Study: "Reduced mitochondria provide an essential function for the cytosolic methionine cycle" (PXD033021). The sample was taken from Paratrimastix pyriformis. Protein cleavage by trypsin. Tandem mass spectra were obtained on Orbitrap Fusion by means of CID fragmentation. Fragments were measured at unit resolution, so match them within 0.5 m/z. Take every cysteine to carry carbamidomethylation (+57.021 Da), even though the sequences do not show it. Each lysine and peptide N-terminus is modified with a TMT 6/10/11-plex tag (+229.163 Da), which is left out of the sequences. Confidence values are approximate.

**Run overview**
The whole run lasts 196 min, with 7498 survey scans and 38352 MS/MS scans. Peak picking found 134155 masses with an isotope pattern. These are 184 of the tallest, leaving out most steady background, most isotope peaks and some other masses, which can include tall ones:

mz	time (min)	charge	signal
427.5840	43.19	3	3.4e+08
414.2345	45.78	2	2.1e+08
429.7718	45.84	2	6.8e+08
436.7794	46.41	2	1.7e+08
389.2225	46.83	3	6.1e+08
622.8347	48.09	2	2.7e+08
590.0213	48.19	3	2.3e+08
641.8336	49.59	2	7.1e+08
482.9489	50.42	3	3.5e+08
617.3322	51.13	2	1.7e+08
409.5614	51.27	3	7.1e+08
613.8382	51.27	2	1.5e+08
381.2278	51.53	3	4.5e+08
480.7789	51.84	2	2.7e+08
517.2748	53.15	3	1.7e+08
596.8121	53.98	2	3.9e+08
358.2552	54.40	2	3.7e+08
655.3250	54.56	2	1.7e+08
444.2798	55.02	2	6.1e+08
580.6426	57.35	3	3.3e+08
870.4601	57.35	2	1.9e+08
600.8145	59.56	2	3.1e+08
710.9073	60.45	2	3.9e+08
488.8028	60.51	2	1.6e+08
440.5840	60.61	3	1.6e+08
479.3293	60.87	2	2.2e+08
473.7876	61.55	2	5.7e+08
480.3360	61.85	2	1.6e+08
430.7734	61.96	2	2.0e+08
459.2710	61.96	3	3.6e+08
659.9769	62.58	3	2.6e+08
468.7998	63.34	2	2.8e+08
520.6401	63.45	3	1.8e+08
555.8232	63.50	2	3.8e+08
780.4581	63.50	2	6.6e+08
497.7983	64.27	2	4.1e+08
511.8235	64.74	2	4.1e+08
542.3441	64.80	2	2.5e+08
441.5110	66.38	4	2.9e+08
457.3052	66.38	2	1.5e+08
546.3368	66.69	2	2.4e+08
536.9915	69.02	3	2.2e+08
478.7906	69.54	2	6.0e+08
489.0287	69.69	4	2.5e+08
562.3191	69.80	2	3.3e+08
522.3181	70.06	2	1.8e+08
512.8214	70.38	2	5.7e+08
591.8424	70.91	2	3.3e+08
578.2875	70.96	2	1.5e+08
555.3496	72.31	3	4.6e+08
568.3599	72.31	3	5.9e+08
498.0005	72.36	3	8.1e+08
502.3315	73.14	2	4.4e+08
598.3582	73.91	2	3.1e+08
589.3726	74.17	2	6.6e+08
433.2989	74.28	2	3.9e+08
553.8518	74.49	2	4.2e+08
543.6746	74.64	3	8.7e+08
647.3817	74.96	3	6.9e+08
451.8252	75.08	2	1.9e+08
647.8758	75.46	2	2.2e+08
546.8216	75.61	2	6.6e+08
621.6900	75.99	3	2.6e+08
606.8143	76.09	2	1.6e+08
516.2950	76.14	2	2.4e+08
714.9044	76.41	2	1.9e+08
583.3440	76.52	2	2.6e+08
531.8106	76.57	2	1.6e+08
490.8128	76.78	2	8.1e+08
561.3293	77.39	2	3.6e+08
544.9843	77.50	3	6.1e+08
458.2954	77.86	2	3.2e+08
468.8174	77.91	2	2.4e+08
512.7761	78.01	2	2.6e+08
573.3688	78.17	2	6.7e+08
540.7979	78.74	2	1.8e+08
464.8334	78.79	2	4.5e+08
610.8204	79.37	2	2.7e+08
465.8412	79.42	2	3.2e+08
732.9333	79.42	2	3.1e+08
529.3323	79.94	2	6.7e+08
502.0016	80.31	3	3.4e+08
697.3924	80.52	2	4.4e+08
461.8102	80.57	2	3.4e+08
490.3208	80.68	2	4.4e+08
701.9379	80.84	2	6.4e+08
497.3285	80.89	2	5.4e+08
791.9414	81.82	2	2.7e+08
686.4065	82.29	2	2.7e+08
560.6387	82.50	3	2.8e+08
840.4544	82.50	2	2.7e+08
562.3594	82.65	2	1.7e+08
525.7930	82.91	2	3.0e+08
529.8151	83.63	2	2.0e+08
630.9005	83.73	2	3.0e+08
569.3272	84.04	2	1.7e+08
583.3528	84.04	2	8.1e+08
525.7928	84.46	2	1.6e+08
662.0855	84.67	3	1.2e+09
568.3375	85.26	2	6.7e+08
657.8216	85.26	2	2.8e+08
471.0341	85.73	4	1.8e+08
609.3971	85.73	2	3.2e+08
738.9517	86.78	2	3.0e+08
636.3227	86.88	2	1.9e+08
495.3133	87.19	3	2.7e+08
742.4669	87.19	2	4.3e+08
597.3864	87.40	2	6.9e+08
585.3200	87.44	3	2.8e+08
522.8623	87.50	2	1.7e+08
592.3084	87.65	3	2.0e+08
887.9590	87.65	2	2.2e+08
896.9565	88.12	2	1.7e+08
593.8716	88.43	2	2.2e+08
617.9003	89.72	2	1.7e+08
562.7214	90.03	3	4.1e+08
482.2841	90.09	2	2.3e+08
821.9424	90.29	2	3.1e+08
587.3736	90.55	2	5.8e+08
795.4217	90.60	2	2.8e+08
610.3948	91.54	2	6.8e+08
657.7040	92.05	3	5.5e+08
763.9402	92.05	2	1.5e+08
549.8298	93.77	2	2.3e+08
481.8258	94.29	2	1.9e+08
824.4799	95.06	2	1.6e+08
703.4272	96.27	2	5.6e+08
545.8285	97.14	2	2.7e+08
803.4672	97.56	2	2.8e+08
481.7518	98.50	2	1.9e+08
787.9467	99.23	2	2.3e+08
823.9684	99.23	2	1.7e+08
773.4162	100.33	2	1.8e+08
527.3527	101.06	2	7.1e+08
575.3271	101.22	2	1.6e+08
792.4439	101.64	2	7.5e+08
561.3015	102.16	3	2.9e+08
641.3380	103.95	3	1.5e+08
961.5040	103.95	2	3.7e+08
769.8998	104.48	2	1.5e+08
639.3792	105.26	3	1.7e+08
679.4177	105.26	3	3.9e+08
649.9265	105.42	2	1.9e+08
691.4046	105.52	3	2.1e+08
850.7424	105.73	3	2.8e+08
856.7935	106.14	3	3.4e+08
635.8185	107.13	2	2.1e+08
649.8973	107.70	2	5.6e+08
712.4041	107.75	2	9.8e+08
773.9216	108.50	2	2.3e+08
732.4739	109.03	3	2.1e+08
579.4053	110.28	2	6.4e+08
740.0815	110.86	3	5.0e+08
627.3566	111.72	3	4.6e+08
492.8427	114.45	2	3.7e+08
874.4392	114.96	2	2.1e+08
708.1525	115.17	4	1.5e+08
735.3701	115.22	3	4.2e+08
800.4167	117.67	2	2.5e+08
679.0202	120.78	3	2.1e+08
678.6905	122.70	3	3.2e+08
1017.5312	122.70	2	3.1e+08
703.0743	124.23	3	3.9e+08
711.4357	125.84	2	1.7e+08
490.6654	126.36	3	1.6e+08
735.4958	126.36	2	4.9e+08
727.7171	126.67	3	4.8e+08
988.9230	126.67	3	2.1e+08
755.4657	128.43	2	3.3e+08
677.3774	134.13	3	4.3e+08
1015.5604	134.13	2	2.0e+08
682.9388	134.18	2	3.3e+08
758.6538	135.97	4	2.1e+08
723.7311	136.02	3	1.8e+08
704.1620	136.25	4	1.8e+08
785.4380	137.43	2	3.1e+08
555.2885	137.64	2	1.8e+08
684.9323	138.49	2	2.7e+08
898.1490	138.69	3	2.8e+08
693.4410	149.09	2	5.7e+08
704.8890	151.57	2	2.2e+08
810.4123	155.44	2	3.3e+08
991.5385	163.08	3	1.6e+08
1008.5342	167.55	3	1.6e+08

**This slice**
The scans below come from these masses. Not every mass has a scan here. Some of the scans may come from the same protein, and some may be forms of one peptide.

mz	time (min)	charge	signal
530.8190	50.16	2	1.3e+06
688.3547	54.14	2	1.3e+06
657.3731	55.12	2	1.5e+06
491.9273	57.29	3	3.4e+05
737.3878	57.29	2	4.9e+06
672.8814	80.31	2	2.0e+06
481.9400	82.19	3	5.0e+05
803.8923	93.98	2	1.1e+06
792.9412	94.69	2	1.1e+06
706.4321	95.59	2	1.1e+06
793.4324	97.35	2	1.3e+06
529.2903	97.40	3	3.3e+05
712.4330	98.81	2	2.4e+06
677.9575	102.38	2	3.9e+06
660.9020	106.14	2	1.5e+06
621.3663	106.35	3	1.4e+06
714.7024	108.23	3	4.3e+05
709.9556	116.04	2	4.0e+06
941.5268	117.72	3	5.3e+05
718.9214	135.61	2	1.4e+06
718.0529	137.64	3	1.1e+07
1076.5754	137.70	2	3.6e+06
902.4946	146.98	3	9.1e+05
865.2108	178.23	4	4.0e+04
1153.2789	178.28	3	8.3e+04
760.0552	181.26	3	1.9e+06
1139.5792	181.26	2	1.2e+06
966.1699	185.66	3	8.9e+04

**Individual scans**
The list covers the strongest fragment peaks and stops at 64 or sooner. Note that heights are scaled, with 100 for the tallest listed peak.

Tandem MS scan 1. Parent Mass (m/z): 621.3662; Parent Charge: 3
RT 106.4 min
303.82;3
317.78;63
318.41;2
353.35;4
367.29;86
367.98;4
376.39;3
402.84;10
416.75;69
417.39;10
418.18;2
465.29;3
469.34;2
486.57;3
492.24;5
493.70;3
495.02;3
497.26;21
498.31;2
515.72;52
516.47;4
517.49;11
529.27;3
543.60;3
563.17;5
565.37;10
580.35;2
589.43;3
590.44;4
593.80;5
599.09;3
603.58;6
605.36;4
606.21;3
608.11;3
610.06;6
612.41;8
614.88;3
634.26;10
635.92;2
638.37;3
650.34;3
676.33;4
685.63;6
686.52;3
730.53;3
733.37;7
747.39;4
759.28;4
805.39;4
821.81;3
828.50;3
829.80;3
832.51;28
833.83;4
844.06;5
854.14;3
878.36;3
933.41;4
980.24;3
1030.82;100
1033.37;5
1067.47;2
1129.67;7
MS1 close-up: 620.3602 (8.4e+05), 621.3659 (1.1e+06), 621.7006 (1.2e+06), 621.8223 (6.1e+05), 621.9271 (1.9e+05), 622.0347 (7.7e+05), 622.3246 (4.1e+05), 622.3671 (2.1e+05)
Ranking:
  APVHVVPGAEIAFIGR: near certain, 99%
Fragment ions: 492.24 y4; 563.17 y5; 676.33 y6; 805.39 y7; 933.41 y9; 1030.82 y10; 515.72 y10^2; 1129.67 y11; 565.37 y11^2; 614.88 y12^2; 497.26 b3; 634.26 b4; 317.78 b4^2; 733.37 b5; 367.29 b5^2; 832.51 b6; 416.75 b6^2; 529.27 b9^2; 593.80 b10^2; 650.34 b11^2; 469.34 a3; 498.31 b3 iso1

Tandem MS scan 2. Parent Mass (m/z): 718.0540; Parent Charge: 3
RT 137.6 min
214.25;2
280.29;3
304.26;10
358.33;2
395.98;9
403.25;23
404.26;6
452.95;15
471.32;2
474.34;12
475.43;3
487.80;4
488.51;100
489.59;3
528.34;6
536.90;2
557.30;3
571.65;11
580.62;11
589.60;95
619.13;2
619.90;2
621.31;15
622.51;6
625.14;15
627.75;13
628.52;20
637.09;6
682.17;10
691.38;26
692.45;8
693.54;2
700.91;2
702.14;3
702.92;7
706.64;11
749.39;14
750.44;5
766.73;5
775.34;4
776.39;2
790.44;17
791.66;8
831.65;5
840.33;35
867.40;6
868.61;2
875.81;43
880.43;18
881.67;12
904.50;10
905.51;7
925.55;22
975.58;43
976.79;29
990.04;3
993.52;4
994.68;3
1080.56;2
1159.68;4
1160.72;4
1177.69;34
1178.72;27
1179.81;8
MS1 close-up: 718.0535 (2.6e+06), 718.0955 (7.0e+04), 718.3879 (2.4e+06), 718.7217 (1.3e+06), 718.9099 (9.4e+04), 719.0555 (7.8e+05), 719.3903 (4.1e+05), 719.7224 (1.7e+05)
Ranking:
  QLGYVNAPSLMQFAVER: near certain, 99%
Fragment ions: 304.26 y2; 403.25 y3; 474.34 y4; 621.31 y5; 749.39 y6; 880.43 y7; 993.52 y8; 1080.56 y9; 1177.69 y10; 589.60 y10^2; 625.14 y11^2; 682.17 y12^2; 358.33 b1; 471.32 b2; 528.34 b3; 691.38 b4; 790.44 b5; 395.98 b5^2; 904.50 b6; 452.95 b6^2; 975.58 b7; 536.90 b8^2; 1159.68 b9; 637.09 b10^2; 840.33 b13^2; 875.81 b14^2; 488.51 b7^2 or y8-H2O^2; 580.62 b9^2 or y10-H2O^2; 404.26 y3 iso1; 475.43 y4 iso1; 622.51 y5 iso1; 692.45 b4 iso1; 750.44 y6 iso1; 905.51 b6 iso1; 994.68 y8 iso1; 1178.72 y10 iso1

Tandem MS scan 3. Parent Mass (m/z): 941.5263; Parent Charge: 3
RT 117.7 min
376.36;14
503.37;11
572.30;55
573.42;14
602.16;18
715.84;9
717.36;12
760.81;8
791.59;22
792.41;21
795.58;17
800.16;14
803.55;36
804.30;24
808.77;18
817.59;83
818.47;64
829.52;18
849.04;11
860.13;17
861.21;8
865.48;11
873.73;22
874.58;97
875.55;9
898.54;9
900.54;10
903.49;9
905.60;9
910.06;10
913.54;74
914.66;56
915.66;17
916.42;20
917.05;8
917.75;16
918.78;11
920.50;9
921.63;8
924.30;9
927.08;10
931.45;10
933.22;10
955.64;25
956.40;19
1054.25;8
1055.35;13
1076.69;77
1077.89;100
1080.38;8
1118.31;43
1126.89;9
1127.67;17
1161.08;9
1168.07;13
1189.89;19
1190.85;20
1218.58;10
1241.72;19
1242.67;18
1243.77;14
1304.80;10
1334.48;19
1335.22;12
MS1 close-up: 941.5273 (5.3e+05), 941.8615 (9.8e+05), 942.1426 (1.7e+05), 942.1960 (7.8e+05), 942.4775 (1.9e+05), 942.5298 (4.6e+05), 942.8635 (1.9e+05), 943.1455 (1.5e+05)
Ranking:
  CIVLNSPNNPTGHIYPVEVLK: near certain, 99%
Fragment ions: 376.36 y1; 717.36 y4; 913.54 y6; 1076.69 y7; 1189.89 y8; 791.59 y12^2; 905.60 y14^2; 1161.08 y19^2; 503.37 b2; 829.52 b5; 916.42 b6; 1127.67 b8; 1241.72 b9; 817.59 b13^2; 955.64 b15^2; 1118.31 b18^2; 898.54 b6-H2O; 1242.67 b9 iso1

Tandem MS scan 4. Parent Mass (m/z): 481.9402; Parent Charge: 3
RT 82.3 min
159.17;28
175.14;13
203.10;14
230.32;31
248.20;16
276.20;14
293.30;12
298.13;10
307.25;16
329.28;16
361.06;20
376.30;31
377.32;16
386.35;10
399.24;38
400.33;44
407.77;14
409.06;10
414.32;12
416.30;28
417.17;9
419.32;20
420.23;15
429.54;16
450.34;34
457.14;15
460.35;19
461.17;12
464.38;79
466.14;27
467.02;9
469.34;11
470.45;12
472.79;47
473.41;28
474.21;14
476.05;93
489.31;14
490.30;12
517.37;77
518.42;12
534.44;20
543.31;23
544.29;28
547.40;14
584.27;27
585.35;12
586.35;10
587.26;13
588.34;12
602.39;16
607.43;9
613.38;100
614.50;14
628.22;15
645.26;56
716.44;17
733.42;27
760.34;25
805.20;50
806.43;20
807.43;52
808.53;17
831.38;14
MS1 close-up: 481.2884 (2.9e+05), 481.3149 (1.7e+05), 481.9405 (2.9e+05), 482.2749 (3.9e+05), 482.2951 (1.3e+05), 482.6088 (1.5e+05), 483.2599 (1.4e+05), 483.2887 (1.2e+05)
Ranking:
  VFHWQGTIAR: near certain, 98%
Fragment ions: 175.14 y1; 460.35 y4; 517.37 y5; 645.26 y6; 831.38 y7; 416.30 y7^2; 329.28 b1; 613.38 b3; 307.25 b3^2; 400.33 b4^2; 464.38 b5^2; 543.31 b7^2; 159.17 W immonium; 518.42 y5 iso1; 614.50 b3 iso1

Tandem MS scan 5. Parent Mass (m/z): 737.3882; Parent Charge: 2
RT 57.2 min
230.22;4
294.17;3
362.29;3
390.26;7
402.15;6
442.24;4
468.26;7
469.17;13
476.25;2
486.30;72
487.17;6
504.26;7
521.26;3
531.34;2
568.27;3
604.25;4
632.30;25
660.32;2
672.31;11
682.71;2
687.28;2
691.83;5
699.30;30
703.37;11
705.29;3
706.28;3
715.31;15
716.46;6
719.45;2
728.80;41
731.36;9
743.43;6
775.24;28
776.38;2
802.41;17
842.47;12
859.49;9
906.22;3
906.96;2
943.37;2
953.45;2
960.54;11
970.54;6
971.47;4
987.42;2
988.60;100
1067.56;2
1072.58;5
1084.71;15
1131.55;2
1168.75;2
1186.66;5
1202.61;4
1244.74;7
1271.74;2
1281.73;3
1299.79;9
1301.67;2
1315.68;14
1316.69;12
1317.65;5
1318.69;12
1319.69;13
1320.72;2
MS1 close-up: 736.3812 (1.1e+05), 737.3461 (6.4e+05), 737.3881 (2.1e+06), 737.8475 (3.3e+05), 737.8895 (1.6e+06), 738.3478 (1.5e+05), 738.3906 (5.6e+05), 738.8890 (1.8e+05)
Ranking:
  CNQVAGEPTIR: near certain, 99%
Fragment ions: 486.30 y4; 672.31 y6; 743.43 y7; 842.47 y8; 1084.71 y10; 390.26 b1; 504.26 b2; 632.30 b3; 731.36 b4; 802.41 b5; 859.49 b6; 988.60 b7; 1186.66 b9; 1299.79 b10; 468.26 y4-H2O; 953.45 y9-NH3; 1281.73 b10-H2O; 362.29 a1; 476.25 a2; 604.25 a3; 703.37 a4; 960.54 a7; 1271.74 a10; 728.80 p-H2O^2

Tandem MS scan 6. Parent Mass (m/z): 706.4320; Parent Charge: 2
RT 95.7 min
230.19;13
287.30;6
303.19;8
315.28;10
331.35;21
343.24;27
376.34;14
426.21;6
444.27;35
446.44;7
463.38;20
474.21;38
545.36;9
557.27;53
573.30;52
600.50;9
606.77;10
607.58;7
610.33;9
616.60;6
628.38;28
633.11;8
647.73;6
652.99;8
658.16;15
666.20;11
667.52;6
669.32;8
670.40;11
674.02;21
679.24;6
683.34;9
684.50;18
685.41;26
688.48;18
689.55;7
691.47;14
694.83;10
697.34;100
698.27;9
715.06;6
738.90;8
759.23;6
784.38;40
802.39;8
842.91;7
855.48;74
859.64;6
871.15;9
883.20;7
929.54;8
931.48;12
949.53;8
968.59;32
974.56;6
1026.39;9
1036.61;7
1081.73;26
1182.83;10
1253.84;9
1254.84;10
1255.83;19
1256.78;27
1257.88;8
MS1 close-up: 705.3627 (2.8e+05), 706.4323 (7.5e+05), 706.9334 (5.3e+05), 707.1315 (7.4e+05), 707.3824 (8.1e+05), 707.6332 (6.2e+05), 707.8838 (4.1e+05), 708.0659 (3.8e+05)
Ranking:
  TIIASSFSK: near certain, 99%
Fragment ions: 376.34 y1; 463.38 y2; 610.33 y3; 784.38 y5; 855.48 y6; 968.59 y7; 1081.73 y8; 331.35 b1; 444.27 b2; 557.27 b3; 628.38 b4; 802.39 b6; 949.53 b7; 1036.61 b8; 446.44 y2-NH3; 426.21 b2-H2O; 931.48 b7-H2O; 303.19 a1

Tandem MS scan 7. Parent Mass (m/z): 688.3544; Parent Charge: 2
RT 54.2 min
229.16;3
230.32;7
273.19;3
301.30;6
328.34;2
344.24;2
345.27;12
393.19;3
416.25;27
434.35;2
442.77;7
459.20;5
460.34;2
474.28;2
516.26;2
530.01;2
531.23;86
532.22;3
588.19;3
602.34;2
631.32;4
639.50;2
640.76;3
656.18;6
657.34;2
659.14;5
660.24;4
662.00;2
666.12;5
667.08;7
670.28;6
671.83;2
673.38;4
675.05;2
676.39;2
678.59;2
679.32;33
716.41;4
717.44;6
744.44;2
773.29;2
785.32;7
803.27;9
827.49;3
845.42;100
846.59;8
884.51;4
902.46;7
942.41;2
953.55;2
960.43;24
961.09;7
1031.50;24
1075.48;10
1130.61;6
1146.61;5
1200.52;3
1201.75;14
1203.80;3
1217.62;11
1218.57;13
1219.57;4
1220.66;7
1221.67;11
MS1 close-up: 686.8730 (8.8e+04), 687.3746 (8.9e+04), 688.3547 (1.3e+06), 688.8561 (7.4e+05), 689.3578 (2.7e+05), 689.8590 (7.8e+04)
Ranking:
  ADDGAGSVEVAR: near certain, 99%
Fragment ions: 345.27 y3; 474.28 y4; 717.44 y7; 845.42 y9; 960.43 y10; 1075.48 y11; 301.30 b1; 416.25 b2; 531.23 b3; 588.19 b4; 716.41 b6; 803.27 b7; 902.46 b8; 1031.50 b9; 1130.61 b10; 1201.75 b11; 229.16 y2-NH3; 827.49 y9-H2O; 942.41 y10-H2O; 785.32 b7-H2O; 884.51 b8-H2O; 273.19 a1; 631.32 a5; 679.32 p-H2O^2; 532.22 b3 iso1; 846.59 y9 iso1

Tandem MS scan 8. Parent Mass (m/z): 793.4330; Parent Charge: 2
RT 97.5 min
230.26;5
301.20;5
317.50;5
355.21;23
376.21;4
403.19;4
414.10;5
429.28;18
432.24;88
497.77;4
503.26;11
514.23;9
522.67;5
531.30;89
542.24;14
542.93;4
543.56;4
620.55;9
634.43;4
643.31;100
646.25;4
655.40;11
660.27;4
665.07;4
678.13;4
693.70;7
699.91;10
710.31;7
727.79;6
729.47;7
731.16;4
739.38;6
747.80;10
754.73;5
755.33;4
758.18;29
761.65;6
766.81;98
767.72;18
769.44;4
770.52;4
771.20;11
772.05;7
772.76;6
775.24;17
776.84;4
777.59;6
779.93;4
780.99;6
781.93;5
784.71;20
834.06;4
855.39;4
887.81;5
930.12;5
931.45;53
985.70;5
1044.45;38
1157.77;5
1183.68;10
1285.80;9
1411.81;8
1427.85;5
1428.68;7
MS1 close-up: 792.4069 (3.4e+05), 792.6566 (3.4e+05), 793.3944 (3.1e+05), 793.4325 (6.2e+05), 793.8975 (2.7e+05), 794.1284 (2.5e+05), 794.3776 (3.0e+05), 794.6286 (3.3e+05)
Ranking:
  AQLPAACIQ(+0.98)IDR: very likely, 85%
Fragment ions: 403.19 y3; 1044.45 y9; 1157.77 y10; 1285.80 y11; 643.31 y11^2; 301.20 b1; 429.28 b2; 542.24 b3; 710.31 b5; 1183.68 b9; 1411.81 b11; 514.23 a3 or y4-H2O; 784.71 p-H2O^2

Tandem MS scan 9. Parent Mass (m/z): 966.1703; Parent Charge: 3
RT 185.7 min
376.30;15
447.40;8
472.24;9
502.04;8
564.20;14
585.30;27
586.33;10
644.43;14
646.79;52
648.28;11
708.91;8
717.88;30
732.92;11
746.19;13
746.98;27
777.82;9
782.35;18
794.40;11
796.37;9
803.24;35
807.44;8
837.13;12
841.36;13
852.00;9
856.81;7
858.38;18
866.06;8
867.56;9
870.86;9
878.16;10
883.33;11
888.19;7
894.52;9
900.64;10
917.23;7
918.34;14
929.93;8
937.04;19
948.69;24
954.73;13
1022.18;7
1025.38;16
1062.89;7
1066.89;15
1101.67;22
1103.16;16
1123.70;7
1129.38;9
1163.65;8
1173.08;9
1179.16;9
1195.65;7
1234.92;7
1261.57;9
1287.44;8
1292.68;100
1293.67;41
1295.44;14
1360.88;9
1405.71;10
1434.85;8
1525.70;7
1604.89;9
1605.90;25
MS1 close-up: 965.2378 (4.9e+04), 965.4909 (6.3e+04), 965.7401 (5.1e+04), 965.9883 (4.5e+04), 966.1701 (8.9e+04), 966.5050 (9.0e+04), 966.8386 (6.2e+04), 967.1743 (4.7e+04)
Ranking:
  EIIPNSAFWFGLPGLCWDGMK: near certain, 99%
Fragment ions: 376.30 y1; 564.20 y3; 1025.38 y6; 1292.68 y9; 646.79 y9^2; 1405.71 y10; 472.24 b2; 585.30 b3; 883.33 b6; 954.73 b7; 1101.67 b8; 1434.85 b10; 717.88 b10^2; 1604.89 b12; 803.24 b12^2; 708.91 b10-H2O^2; 796.37 b5 or y12-H2O^2; 586.33 b3 iso1; 1293.67 y9 iso1

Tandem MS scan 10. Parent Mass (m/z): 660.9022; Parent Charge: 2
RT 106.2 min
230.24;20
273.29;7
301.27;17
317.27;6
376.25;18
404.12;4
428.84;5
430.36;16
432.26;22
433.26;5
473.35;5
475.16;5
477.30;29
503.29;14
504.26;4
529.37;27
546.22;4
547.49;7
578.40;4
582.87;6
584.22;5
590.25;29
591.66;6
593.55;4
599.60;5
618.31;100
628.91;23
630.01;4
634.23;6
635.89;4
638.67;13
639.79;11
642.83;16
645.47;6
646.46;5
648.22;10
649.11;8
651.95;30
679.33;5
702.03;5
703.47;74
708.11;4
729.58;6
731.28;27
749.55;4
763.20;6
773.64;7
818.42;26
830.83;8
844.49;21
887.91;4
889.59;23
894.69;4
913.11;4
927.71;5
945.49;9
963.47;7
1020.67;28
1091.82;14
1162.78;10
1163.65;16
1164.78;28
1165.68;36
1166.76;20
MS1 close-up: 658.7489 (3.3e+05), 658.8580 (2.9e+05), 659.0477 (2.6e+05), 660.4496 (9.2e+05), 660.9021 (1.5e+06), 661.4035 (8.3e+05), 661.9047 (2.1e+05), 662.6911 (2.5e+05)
Ranking:
  AMADLLTK: near certain, 99%
Fragment ions: 376.25 y1; 477.30 y2; 703.47 y4; 818.42 y5; 889.59 y6; 1020.67 y7; 301.27 b1; 432.26 b2; 503.29 b3; 618.31 b4; 731.28 b5; 844.49 b6; 945.49 b7; 273.29 a1; 651.95 p-H2O^2; 433.26 b2 iso1; 504.26 b3 iso1

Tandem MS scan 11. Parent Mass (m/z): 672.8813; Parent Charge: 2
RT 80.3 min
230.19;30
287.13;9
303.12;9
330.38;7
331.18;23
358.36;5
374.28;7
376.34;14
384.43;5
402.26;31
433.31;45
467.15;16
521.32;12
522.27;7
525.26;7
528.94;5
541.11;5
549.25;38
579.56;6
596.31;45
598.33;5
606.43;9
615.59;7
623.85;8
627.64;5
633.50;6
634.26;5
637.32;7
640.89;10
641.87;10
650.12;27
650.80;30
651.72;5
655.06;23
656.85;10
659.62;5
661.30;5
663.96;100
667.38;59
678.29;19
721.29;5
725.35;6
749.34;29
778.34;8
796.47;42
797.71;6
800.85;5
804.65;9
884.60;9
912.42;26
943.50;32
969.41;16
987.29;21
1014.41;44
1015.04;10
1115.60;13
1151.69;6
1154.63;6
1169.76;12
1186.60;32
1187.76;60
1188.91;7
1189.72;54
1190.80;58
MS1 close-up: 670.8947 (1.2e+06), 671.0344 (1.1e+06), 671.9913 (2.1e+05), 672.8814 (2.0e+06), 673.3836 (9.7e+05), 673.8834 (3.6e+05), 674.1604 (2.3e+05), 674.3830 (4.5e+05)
Ranking:
  TAFEAYGK: near certain, 99%
Fragment ions: 376.34 y1; 433.31 y2; 596.31 y3; 667.38 y4; 796.47 y5; 943.50 y6; 1014.41 y7; 331.18 b1; 402.26 b2; 549.25 b3; 678.29 b4; 749.34 b5; 912.42 b6; 969.41 b7; 358.36 y1-H2O; 778.34 y5-H2O; 661.30 b4-NH3; 303.12 a1; 374.28 a2; 521.32 a3; 721.29 a5; 663.96 p-H2O^2

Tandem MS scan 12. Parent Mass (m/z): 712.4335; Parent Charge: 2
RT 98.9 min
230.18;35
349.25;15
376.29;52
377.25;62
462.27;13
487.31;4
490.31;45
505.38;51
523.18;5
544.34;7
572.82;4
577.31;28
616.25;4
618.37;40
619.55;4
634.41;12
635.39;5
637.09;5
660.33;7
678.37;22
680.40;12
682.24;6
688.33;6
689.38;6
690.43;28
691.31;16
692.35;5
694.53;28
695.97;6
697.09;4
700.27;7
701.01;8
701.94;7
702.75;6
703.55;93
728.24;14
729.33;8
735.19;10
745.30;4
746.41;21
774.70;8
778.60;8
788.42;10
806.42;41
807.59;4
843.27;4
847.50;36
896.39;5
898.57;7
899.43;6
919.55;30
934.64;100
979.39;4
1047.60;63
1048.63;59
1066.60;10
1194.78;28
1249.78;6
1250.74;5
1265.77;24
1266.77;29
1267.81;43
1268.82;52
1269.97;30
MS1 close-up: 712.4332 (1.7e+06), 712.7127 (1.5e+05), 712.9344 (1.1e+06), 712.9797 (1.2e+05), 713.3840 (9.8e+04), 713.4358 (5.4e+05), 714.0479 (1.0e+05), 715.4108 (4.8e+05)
Ranking:
  FLSTQIEK: near certain, 99%
Fragment ions: 376.29 y1; 505.38 y2; 618.37 y3; 746.41 y4; 847.50 y5; 934.64 y6; 1047.60 y7; 377.25 b1; 490.31 b2; 577.31 b3; 678.37 b4; 806.42 b5; 919.55 b6; 487.31 y2-H2O; 660.33 b4-H2O; 788.42 b5-H2O; 349.25 a1; 462.27 a2; 703.55 p-H2O^2; 619.55 y3 iso1; 807.59 b5 iso1

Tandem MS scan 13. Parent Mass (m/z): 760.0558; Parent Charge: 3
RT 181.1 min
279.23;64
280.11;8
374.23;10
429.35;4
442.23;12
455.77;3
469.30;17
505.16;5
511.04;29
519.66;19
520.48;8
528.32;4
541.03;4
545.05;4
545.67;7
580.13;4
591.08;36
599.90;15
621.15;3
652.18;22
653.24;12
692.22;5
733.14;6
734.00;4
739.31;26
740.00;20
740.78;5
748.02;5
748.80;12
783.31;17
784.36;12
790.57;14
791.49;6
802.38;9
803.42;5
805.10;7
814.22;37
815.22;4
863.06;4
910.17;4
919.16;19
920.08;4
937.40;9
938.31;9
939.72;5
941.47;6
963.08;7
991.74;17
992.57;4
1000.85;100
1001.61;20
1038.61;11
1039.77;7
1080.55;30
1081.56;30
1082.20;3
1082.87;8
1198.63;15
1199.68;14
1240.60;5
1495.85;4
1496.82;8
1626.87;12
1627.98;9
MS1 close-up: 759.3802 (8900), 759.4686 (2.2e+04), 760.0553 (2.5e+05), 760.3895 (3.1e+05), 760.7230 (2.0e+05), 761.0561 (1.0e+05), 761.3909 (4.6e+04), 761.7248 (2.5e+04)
Ranking:
  LVYQGFTCPSIMPLYPY: near certain, 99%
Fragment ions: 279.23 y2; 442.23 y3; 652.18 y5; 783.31 y6; 1080.55 y9; 1240.60 y10; 790.57 b5; 937.40 b6; 469.30 b6^2; 1038.61 b7; 1198.63 b8; 599.90 b8^2; 1495.85 b11; 748.80 b11^2; 1626.87 b12; 814.22 b12^2; 919.16 b14^2; 1000.85 b15^2; 591.08 b8-H2O^2; 739.31 b11-H2O^2; 805.10 b12-H2O^2; 991.74 b15-H2O^2; 653.24 y5 iso1; 791.49 b5 iso1; 1039.77 b7 iso1; 1627.98 b12 iso1

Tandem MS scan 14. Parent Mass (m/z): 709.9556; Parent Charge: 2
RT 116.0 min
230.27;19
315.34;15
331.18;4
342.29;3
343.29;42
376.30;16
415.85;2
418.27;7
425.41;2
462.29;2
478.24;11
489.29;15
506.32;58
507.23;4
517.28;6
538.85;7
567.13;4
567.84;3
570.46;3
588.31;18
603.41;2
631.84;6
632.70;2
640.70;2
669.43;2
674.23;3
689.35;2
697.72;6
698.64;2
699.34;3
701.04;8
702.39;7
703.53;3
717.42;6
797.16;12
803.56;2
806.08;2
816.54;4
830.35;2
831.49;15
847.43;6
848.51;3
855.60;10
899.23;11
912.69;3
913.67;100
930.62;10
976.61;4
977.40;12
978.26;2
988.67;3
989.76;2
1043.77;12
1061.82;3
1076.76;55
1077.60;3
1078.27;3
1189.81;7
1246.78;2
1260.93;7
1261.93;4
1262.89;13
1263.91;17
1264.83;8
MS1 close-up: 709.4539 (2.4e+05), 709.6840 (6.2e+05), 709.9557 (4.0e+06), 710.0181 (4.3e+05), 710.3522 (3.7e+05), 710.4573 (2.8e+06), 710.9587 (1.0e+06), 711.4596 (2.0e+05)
Relative to scan 3, this peptide measures about 1403.66 Da lighter. The peaks in common include scan 3's y1, y4, y6 and y7.
Ranking:
  IYPVEVLK: near certain, 99%
Fragment ions: 376.30 y1; 489.29 y2; 588.31 y3; 717.42 y4; 816.54 y5; 913.67 y6; 1076.76 y7; 538.85 y7^2; 343.29 b1; 506.32 b2; 603.41 b3; 702.39 b4; 831.49 b5; 930.62 b6; 1043.77 b7; 570.46 y3-H2O; 912.69 b6-H2O; 315.34 a1; 478.24 a2; 803.56 a5; 701.04 p-H2O^2; 507.23 b2 iso1; 703.53 b4 iso1; 1077.60 y7 iso1

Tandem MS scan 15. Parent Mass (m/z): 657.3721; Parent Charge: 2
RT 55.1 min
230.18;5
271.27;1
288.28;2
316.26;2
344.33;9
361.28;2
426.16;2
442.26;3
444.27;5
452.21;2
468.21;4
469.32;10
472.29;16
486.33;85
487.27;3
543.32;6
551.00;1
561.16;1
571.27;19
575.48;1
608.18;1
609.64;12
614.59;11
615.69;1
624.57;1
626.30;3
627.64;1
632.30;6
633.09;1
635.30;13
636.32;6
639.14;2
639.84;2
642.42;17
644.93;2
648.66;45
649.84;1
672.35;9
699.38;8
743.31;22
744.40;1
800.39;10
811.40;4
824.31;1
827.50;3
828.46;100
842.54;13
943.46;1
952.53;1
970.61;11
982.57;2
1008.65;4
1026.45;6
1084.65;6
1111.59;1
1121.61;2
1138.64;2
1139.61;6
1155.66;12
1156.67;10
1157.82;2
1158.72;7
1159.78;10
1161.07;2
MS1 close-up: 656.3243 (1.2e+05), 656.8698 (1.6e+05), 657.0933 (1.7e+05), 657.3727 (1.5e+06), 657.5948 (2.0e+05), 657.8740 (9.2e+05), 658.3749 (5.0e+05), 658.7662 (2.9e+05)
Relative to scan 5, this peptide measures about 160.03 Da lighter. The peaks in common include scan 5's y4, y6, y7 and y8. Shifted by that mass: that scan's b2 to 344.33 (b1 here), b3 to 472.29 (b2 here), b4 to 571.27 (b3 here), b5 to 642.42 (b4 here), b6 to 699.38 (b5 here).
Ranking:
  NQVAGEPTIR: near certain, 99%
Fragment ions: 486.33 y4; 672.35 y6; 743.31 y7; 842.54 y8; 970.61 y9; 344.33 b1; 472.29 b2; 571.27 b3; 642.42 b4; 699.38 b5; 828.46 b6; 1026.45 b8; 1139.61 b9; 468.21 y4-H2O; 469.32 y4-NH3; 811.40 b6-NH3; 1008.65 b8-H2O; 1121.61 b9-H2O; 444.27 a2; 543.32 a3; 648.66 p-H2O^2; 487.27 y4 iso1; 744.40 y7 iso1

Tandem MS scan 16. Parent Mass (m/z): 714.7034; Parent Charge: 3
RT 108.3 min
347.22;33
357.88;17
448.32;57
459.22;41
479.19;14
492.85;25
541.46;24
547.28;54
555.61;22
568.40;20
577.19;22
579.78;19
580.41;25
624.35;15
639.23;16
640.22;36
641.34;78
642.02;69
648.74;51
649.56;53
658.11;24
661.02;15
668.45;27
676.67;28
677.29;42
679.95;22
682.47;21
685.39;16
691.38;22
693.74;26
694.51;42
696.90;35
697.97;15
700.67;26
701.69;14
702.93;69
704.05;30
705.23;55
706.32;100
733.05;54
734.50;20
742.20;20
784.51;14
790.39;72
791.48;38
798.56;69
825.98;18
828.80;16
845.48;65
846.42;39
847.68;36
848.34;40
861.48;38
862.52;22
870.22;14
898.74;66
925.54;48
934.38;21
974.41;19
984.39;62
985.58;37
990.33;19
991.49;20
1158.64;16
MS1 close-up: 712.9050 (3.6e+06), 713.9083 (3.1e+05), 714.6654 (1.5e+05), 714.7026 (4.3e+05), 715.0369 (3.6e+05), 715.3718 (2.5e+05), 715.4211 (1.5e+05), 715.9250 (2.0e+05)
Ranking:
  TQPWQNPAEAGWVTATR: near certain, 99%
Fragment ions: 347.22 y3; 448.32 y4; 547.28 y5; 790.39 y7; 861.48 y8; 990.33 y9; 1158.64 y11; 579.78 y11^2; 700.67 y13^2; 459.22 b2; 742.20 b4; 577.19 b8^2; 641.34 b9^2; 677.29 b10^2; 705.23 b11^2; 798.56 b12^2; 848.34 b13^2; 898.74 b14^2; 934.38 b15^2; 984.39 b6 or b16^2; 791.48 y7 iso1; 862.52 y8 iso1

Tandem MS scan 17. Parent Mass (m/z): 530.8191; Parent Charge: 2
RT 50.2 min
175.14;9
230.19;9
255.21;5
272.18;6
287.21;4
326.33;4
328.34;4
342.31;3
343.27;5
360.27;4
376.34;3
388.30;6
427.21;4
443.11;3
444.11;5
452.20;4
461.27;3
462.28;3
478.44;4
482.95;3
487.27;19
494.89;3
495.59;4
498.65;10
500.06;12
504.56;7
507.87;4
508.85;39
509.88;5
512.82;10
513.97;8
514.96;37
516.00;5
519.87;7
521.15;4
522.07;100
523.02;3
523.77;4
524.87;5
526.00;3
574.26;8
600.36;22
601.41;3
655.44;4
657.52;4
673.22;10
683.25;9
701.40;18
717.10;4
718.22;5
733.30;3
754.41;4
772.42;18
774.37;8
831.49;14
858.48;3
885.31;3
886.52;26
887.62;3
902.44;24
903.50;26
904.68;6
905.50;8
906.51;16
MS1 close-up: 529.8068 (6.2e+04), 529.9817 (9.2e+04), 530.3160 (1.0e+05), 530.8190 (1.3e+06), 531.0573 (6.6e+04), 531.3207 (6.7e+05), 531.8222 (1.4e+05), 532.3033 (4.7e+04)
Ranking:
  GTVLTANR: near certain, 99%
Fragment ions: 175.14 y1; 461.27 y4; 574.26 y5; 673.22 y6; 774.37 y7; 287.21 b1; 388.30 b2; 487.27 b3; 600.36 b4; 701.40 b5; 772.42 b6; 886.52 b7; 272.18 y2-NH3; 443.11 y4-H2O; 655.44 y6-H2O; 754.41 b6-H2O; 858.48 a7; 522.07 p-H2O^2; 601.41 b4 iso1; 887.62 b7 iso1

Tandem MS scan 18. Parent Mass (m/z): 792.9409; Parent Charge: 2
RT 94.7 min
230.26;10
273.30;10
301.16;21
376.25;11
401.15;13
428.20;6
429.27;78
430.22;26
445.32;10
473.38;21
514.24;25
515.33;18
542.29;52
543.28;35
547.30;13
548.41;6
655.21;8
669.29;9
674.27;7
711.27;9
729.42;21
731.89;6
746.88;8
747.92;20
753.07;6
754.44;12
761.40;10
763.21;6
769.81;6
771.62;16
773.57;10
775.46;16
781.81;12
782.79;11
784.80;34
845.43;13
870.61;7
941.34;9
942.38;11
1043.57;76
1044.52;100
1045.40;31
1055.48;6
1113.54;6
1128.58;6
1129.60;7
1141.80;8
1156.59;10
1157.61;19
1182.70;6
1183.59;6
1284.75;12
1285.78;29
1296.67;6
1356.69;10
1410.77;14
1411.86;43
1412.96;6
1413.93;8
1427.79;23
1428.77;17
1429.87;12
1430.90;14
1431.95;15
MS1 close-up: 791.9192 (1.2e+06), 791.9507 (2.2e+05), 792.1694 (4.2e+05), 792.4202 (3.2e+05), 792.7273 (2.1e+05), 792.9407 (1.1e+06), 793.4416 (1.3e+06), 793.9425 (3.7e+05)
Compared with scan 8, this peptide measures about 0.98 Da lighter. Shared peaks include that scan's b1, b2 and b3.
Ranking:
  AQLPAACIQIDR: near certain, 99%
Fragment ions: 1043.57 y9; 1156.59 y10; 1284.75 y11; 301.16 b1; 429.27 b2; 542.29 b3; 1182.70 b9; 1410.77 b11; 273.30 a1; 401.15 a2; 514.24 y4-NH3 or a3; 784.80 p-NH3^2; 430.22 b2 iso1

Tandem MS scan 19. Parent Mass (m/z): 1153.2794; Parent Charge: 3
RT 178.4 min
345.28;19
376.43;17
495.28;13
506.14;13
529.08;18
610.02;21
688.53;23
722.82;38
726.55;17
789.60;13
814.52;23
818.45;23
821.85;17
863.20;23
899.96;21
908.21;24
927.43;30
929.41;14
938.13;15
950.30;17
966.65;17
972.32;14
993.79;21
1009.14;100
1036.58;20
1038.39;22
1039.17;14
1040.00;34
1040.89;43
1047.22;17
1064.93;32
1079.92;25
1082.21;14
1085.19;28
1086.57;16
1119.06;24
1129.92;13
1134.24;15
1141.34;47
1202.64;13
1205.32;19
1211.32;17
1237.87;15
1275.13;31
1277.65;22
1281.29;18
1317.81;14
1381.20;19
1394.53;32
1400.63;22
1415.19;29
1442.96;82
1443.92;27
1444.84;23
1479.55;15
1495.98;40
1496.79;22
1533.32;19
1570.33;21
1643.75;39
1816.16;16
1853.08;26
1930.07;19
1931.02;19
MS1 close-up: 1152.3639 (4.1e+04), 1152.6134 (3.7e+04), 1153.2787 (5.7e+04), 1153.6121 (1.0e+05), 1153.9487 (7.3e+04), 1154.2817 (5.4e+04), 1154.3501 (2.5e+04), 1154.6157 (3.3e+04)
Ranking:
  LVYQGFTCPSIM(+15.99)PLYPYTIIASSFSK: very likely, 90%
Fragment ions: 376.43 y1; 1442.96 y11; 1816.16 y14; 1082.21 y17^2; 1495.98 b11; 1853.08 b14; 927.43 b14^2; 1381.20 b22^2; 1277.65 b9-H2O; 1129.92 b17-H2O^2; 1443.92 y11 iso1; 1496.79 b11 iso1

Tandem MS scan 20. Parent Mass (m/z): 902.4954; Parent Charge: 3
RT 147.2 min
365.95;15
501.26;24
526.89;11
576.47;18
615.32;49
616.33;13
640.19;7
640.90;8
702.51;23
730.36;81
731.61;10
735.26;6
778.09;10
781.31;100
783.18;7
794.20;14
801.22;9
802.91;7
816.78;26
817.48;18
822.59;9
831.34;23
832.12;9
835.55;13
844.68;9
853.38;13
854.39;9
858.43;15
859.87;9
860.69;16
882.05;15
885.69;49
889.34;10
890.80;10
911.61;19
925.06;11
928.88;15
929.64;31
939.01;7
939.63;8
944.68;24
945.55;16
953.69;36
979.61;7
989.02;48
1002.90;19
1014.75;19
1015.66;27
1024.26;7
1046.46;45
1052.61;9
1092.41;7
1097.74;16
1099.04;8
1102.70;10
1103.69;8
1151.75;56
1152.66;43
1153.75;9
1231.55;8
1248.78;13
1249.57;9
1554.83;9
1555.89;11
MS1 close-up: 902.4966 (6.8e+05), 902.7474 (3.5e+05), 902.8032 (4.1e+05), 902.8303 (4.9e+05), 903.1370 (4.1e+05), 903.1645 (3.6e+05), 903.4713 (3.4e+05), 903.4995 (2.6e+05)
Ranking:
  TGAGPTGPALVPLLEGTLESNPATGR: very likely, 90%
Fragment ions: 501.26 y5; 615.32 y6; 702.51 y7; 831.34 y8; 944.68 y9; 1102.70 y11; 1231.55 y12; 1554.83 y15; 778.09 y15^2; 939.63 b9; 1052.61 b10; 1248.78 b12; 802.91 b15^2; 1002.90 b19^2; 1046.46 b20^2; 1151.75 b11 or b22^2; 616.33 y6 iso1; 945.55 y9 iso1; 1103.69 y11 iso1; 1555.89 y15 iso1

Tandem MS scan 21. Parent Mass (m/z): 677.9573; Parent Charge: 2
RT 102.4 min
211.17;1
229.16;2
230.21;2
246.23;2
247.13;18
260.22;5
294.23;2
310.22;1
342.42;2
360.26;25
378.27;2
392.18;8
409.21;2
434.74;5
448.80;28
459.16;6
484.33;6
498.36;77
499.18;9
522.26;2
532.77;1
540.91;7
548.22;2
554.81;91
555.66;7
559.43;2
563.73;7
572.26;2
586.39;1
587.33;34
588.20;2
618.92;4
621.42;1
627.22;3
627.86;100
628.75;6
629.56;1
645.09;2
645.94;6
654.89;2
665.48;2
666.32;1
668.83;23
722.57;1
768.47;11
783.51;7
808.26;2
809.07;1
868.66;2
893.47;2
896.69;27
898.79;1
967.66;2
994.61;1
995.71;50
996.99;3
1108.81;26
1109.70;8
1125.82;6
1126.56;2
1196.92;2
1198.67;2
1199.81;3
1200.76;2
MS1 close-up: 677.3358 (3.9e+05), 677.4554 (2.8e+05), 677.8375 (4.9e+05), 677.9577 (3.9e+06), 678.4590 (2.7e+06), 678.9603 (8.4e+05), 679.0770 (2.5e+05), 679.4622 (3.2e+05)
Ranking: no reliable match

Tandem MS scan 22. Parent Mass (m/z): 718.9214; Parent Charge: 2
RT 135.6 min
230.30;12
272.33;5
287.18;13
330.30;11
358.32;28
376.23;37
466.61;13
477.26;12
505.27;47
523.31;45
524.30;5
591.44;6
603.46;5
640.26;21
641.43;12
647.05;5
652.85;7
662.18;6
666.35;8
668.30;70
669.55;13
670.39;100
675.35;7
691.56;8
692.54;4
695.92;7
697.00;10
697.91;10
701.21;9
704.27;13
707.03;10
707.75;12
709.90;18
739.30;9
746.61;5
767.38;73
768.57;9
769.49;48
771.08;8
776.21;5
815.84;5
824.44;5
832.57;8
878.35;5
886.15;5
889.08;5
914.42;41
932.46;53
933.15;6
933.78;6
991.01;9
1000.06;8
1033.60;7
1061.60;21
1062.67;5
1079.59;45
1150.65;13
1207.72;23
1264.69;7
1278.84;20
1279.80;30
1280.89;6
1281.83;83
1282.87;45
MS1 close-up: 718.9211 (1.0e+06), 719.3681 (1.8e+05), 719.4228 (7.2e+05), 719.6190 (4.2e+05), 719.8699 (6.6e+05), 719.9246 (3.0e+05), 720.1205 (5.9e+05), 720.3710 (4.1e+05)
Ranking:
  GAFYVFFK: near certain, 99%
Fragment ions: 376.23 y1; 523.31 y2; 670.39 y3; 769.49 y4; 932.46 y5; 1079.59 y6; 1150.65 y7; 287.18 b1; 505.27 b3; 668.30 b4; 767.38 b5; 914.42 b6; 1061.60 b7; 330.30 a2; 477.26 a3; 1033.60 a7; 358.32 b2 or y1-H2O; 709.90 p-H2O^2; 524.30 y2 iso1; 768.57 b5 iso1; 1062.67 b7 iso1

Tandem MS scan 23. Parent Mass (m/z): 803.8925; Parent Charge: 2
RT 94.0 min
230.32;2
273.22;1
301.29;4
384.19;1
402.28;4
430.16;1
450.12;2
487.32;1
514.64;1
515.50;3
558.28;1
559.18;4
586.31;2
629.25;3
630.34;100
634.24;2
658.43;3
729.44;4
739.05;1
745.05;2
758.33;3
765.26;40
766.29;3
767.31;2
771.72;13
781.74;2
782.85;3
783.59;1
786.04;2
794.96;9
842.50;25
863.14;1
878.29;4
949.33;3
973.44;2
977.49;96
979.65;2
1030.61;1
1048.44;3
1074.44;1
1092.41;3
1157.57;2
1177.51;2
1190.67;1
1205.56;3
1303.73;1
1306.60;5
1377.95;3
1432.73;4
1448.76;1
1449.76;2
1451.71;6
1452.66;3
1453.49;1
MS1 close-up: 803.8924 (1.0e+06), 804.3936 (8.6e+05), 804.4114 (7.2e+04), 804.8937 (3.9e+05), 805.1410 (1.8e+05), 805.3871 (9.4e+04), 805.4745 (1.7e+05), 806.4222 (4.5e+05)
Ranking:
  ATLDPDMGCLER: near certain, 99%
Fragment ions: 765.26 y6; 977.49 y8; 1092.41 y9; 1205.56 y10; 1306.60 y11; 301.29 b1; 402.28 b2; 515.50 b3; 630.34 b4; 842.50 b6; 1432.73 b11; 794.96 p-H2O^2; 766.29 y6 iso1

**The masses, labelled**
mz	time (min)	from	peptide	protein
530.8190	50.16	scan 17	GTVLTANR	Polymorphic outer membrane protein (A0ABQ8UFY3)
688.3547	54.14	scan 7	ADDGAGSVEVAR	Polymorphic outer membrane protein (A0ABQ8UFY3)
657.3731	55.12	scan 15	NQVAGEPTIR	Autophagy-related protein 27 (A0ABQ8UKJ7)
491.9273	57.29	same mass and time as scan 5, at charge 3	CNQVAGEPTIR	Autophagy-related protein 27 (A0ABQ8UKJ7)
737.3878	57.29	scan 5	CNQVAGEPTIR	Autophagy-related protein 27 (A0ABQ8UKJ7)
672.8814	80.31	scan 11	TAFEAYGK	RNA-binding protein (A0ABQ8UN51)
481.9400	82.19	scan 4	VFHWQGTIAR	RNA-binding protein (A0ABQ8UN51)
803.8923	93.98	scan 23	ATLDPDMGCLER	Aspartate aminotransferase (A0ABQ8U9X9)
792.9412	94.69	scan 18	AQLPAACIQIDR	Autophagy-related protein 27 (A0ABQ8UKJ7)
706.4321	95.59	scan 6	TIIASSFSK	Aspartate aminotransferase (A0ABQ8U9X9)
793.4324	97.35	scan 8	AQLPAACIQ(+0.98)IDR	Autophagy-related protein 27 (A0ABQ8UKJ7)
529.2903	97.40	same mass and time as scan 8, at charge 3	AQLPAACIQ(+0.98)IDR	Autophagy-related protein 27 (A0ABQ8UKJ7)
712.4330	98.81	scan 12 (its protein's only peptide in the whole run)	FLSTQIEK	E3 ubiquitin-protein ligase (A0ABQ8UMF3) (rests on one peptide)
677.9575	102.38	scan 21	unknown	-
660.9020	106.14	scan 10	AMADLLTK	Aspartate aminotransferase (A0ABQ8U9X9)
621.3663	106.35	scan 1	APVHVVPGAEIAFIGR	RNA-binding protein (A0ABQ8UN51)
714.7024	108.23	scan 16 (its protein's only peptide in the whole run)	TQPWQNPAEAGWVTATR	E3 ubiquitin-protein ligase hectd1 (A0ABQ8U911) (rests on one peptide)
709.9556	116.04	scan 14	IYPVEVLK	Aspartate aminotransferase (A0ABQ8U9X9)
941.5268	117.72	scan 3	CIVLNSPNNPTGHIYPVEVLK	Aspartate aminotransferase (A0ABQ8U9X9)
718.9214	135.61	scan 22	GAFYVFFK	Aspartate aminotransferase (A0ABQ8U9X9)
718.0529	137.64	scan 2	QLGYVNAPSLMQFAVER	Aspartate aminotransferase (A0ABQ8U9X9)
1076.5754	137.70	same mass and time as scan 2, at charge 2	QLGYVNAPSLMQFAVER	Aspartate aminotransferase (A0ABQ8U9X9)
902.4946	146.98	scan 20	TGAGPTGPALVPLLEGTLESNPATGR	Polymorphic outer membrane protein (A0ABQ8UFY3)
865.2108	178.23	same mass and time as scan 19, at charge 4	LVYQGFTCPSIM(+15.99)PLYPYTIIASSFSK	Aspartate aminotransferase (A0ABQ8U9X9)
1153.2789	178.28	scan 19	LVYQGFTCPSIM(+15.99)PLYPYTIIASSFSK	Aspartate aminotransferase (A0ABQ8U9X9)
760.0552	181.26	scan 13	LVYQGFTCPSIMPLYPY	Aspartate aminotransferase (A0ABQ8U9X9)
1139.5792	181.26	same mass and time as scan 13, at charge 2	LVYQGFTCPSIMPLYPY	Aspartate aminotransferase (A0ABQ8U9X9)
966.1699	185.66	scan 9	EIIPNSAFWFGLPGLCWDGMK	Autophagy-related protein 27 (A0ABQ8UKJ7)

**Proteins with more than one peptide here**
- Scans 1, 4 and 11: 3 peptides of RNA-binding protein (PAPYR_3612, A0ABQ8UN51). These scans cover residues 48-57, 213-228 and 309-316 of its 567 residues.
- Scans 2, 3, 6, 10, 13, 14, 19, 22 and 23: 9 peptides of Aspartate aminotransferase (PAPYR_10342, A0ABQ8U9X9). These scans cover residues 155-166, 174-202, 222-247, 280-296 and 330-337 of its 414 residues.
- Scans 5, 8, 9, 15 and 18: 4 peptides of Autophagy-related protein 27 (PAPYR_4120, A0ABQ8UKJ7). These scans cover residues 79-90, 140-150 and 211-231 of its 250 residues.
- Scans 7, 17 and 20: 3 peptides of Polymorphic outer membrane protein (PAPYR_6115, A0ABQ8UFY3). These scans cover residues 292-303, 1138-1145 and 1450-1475 of its 1663 residues.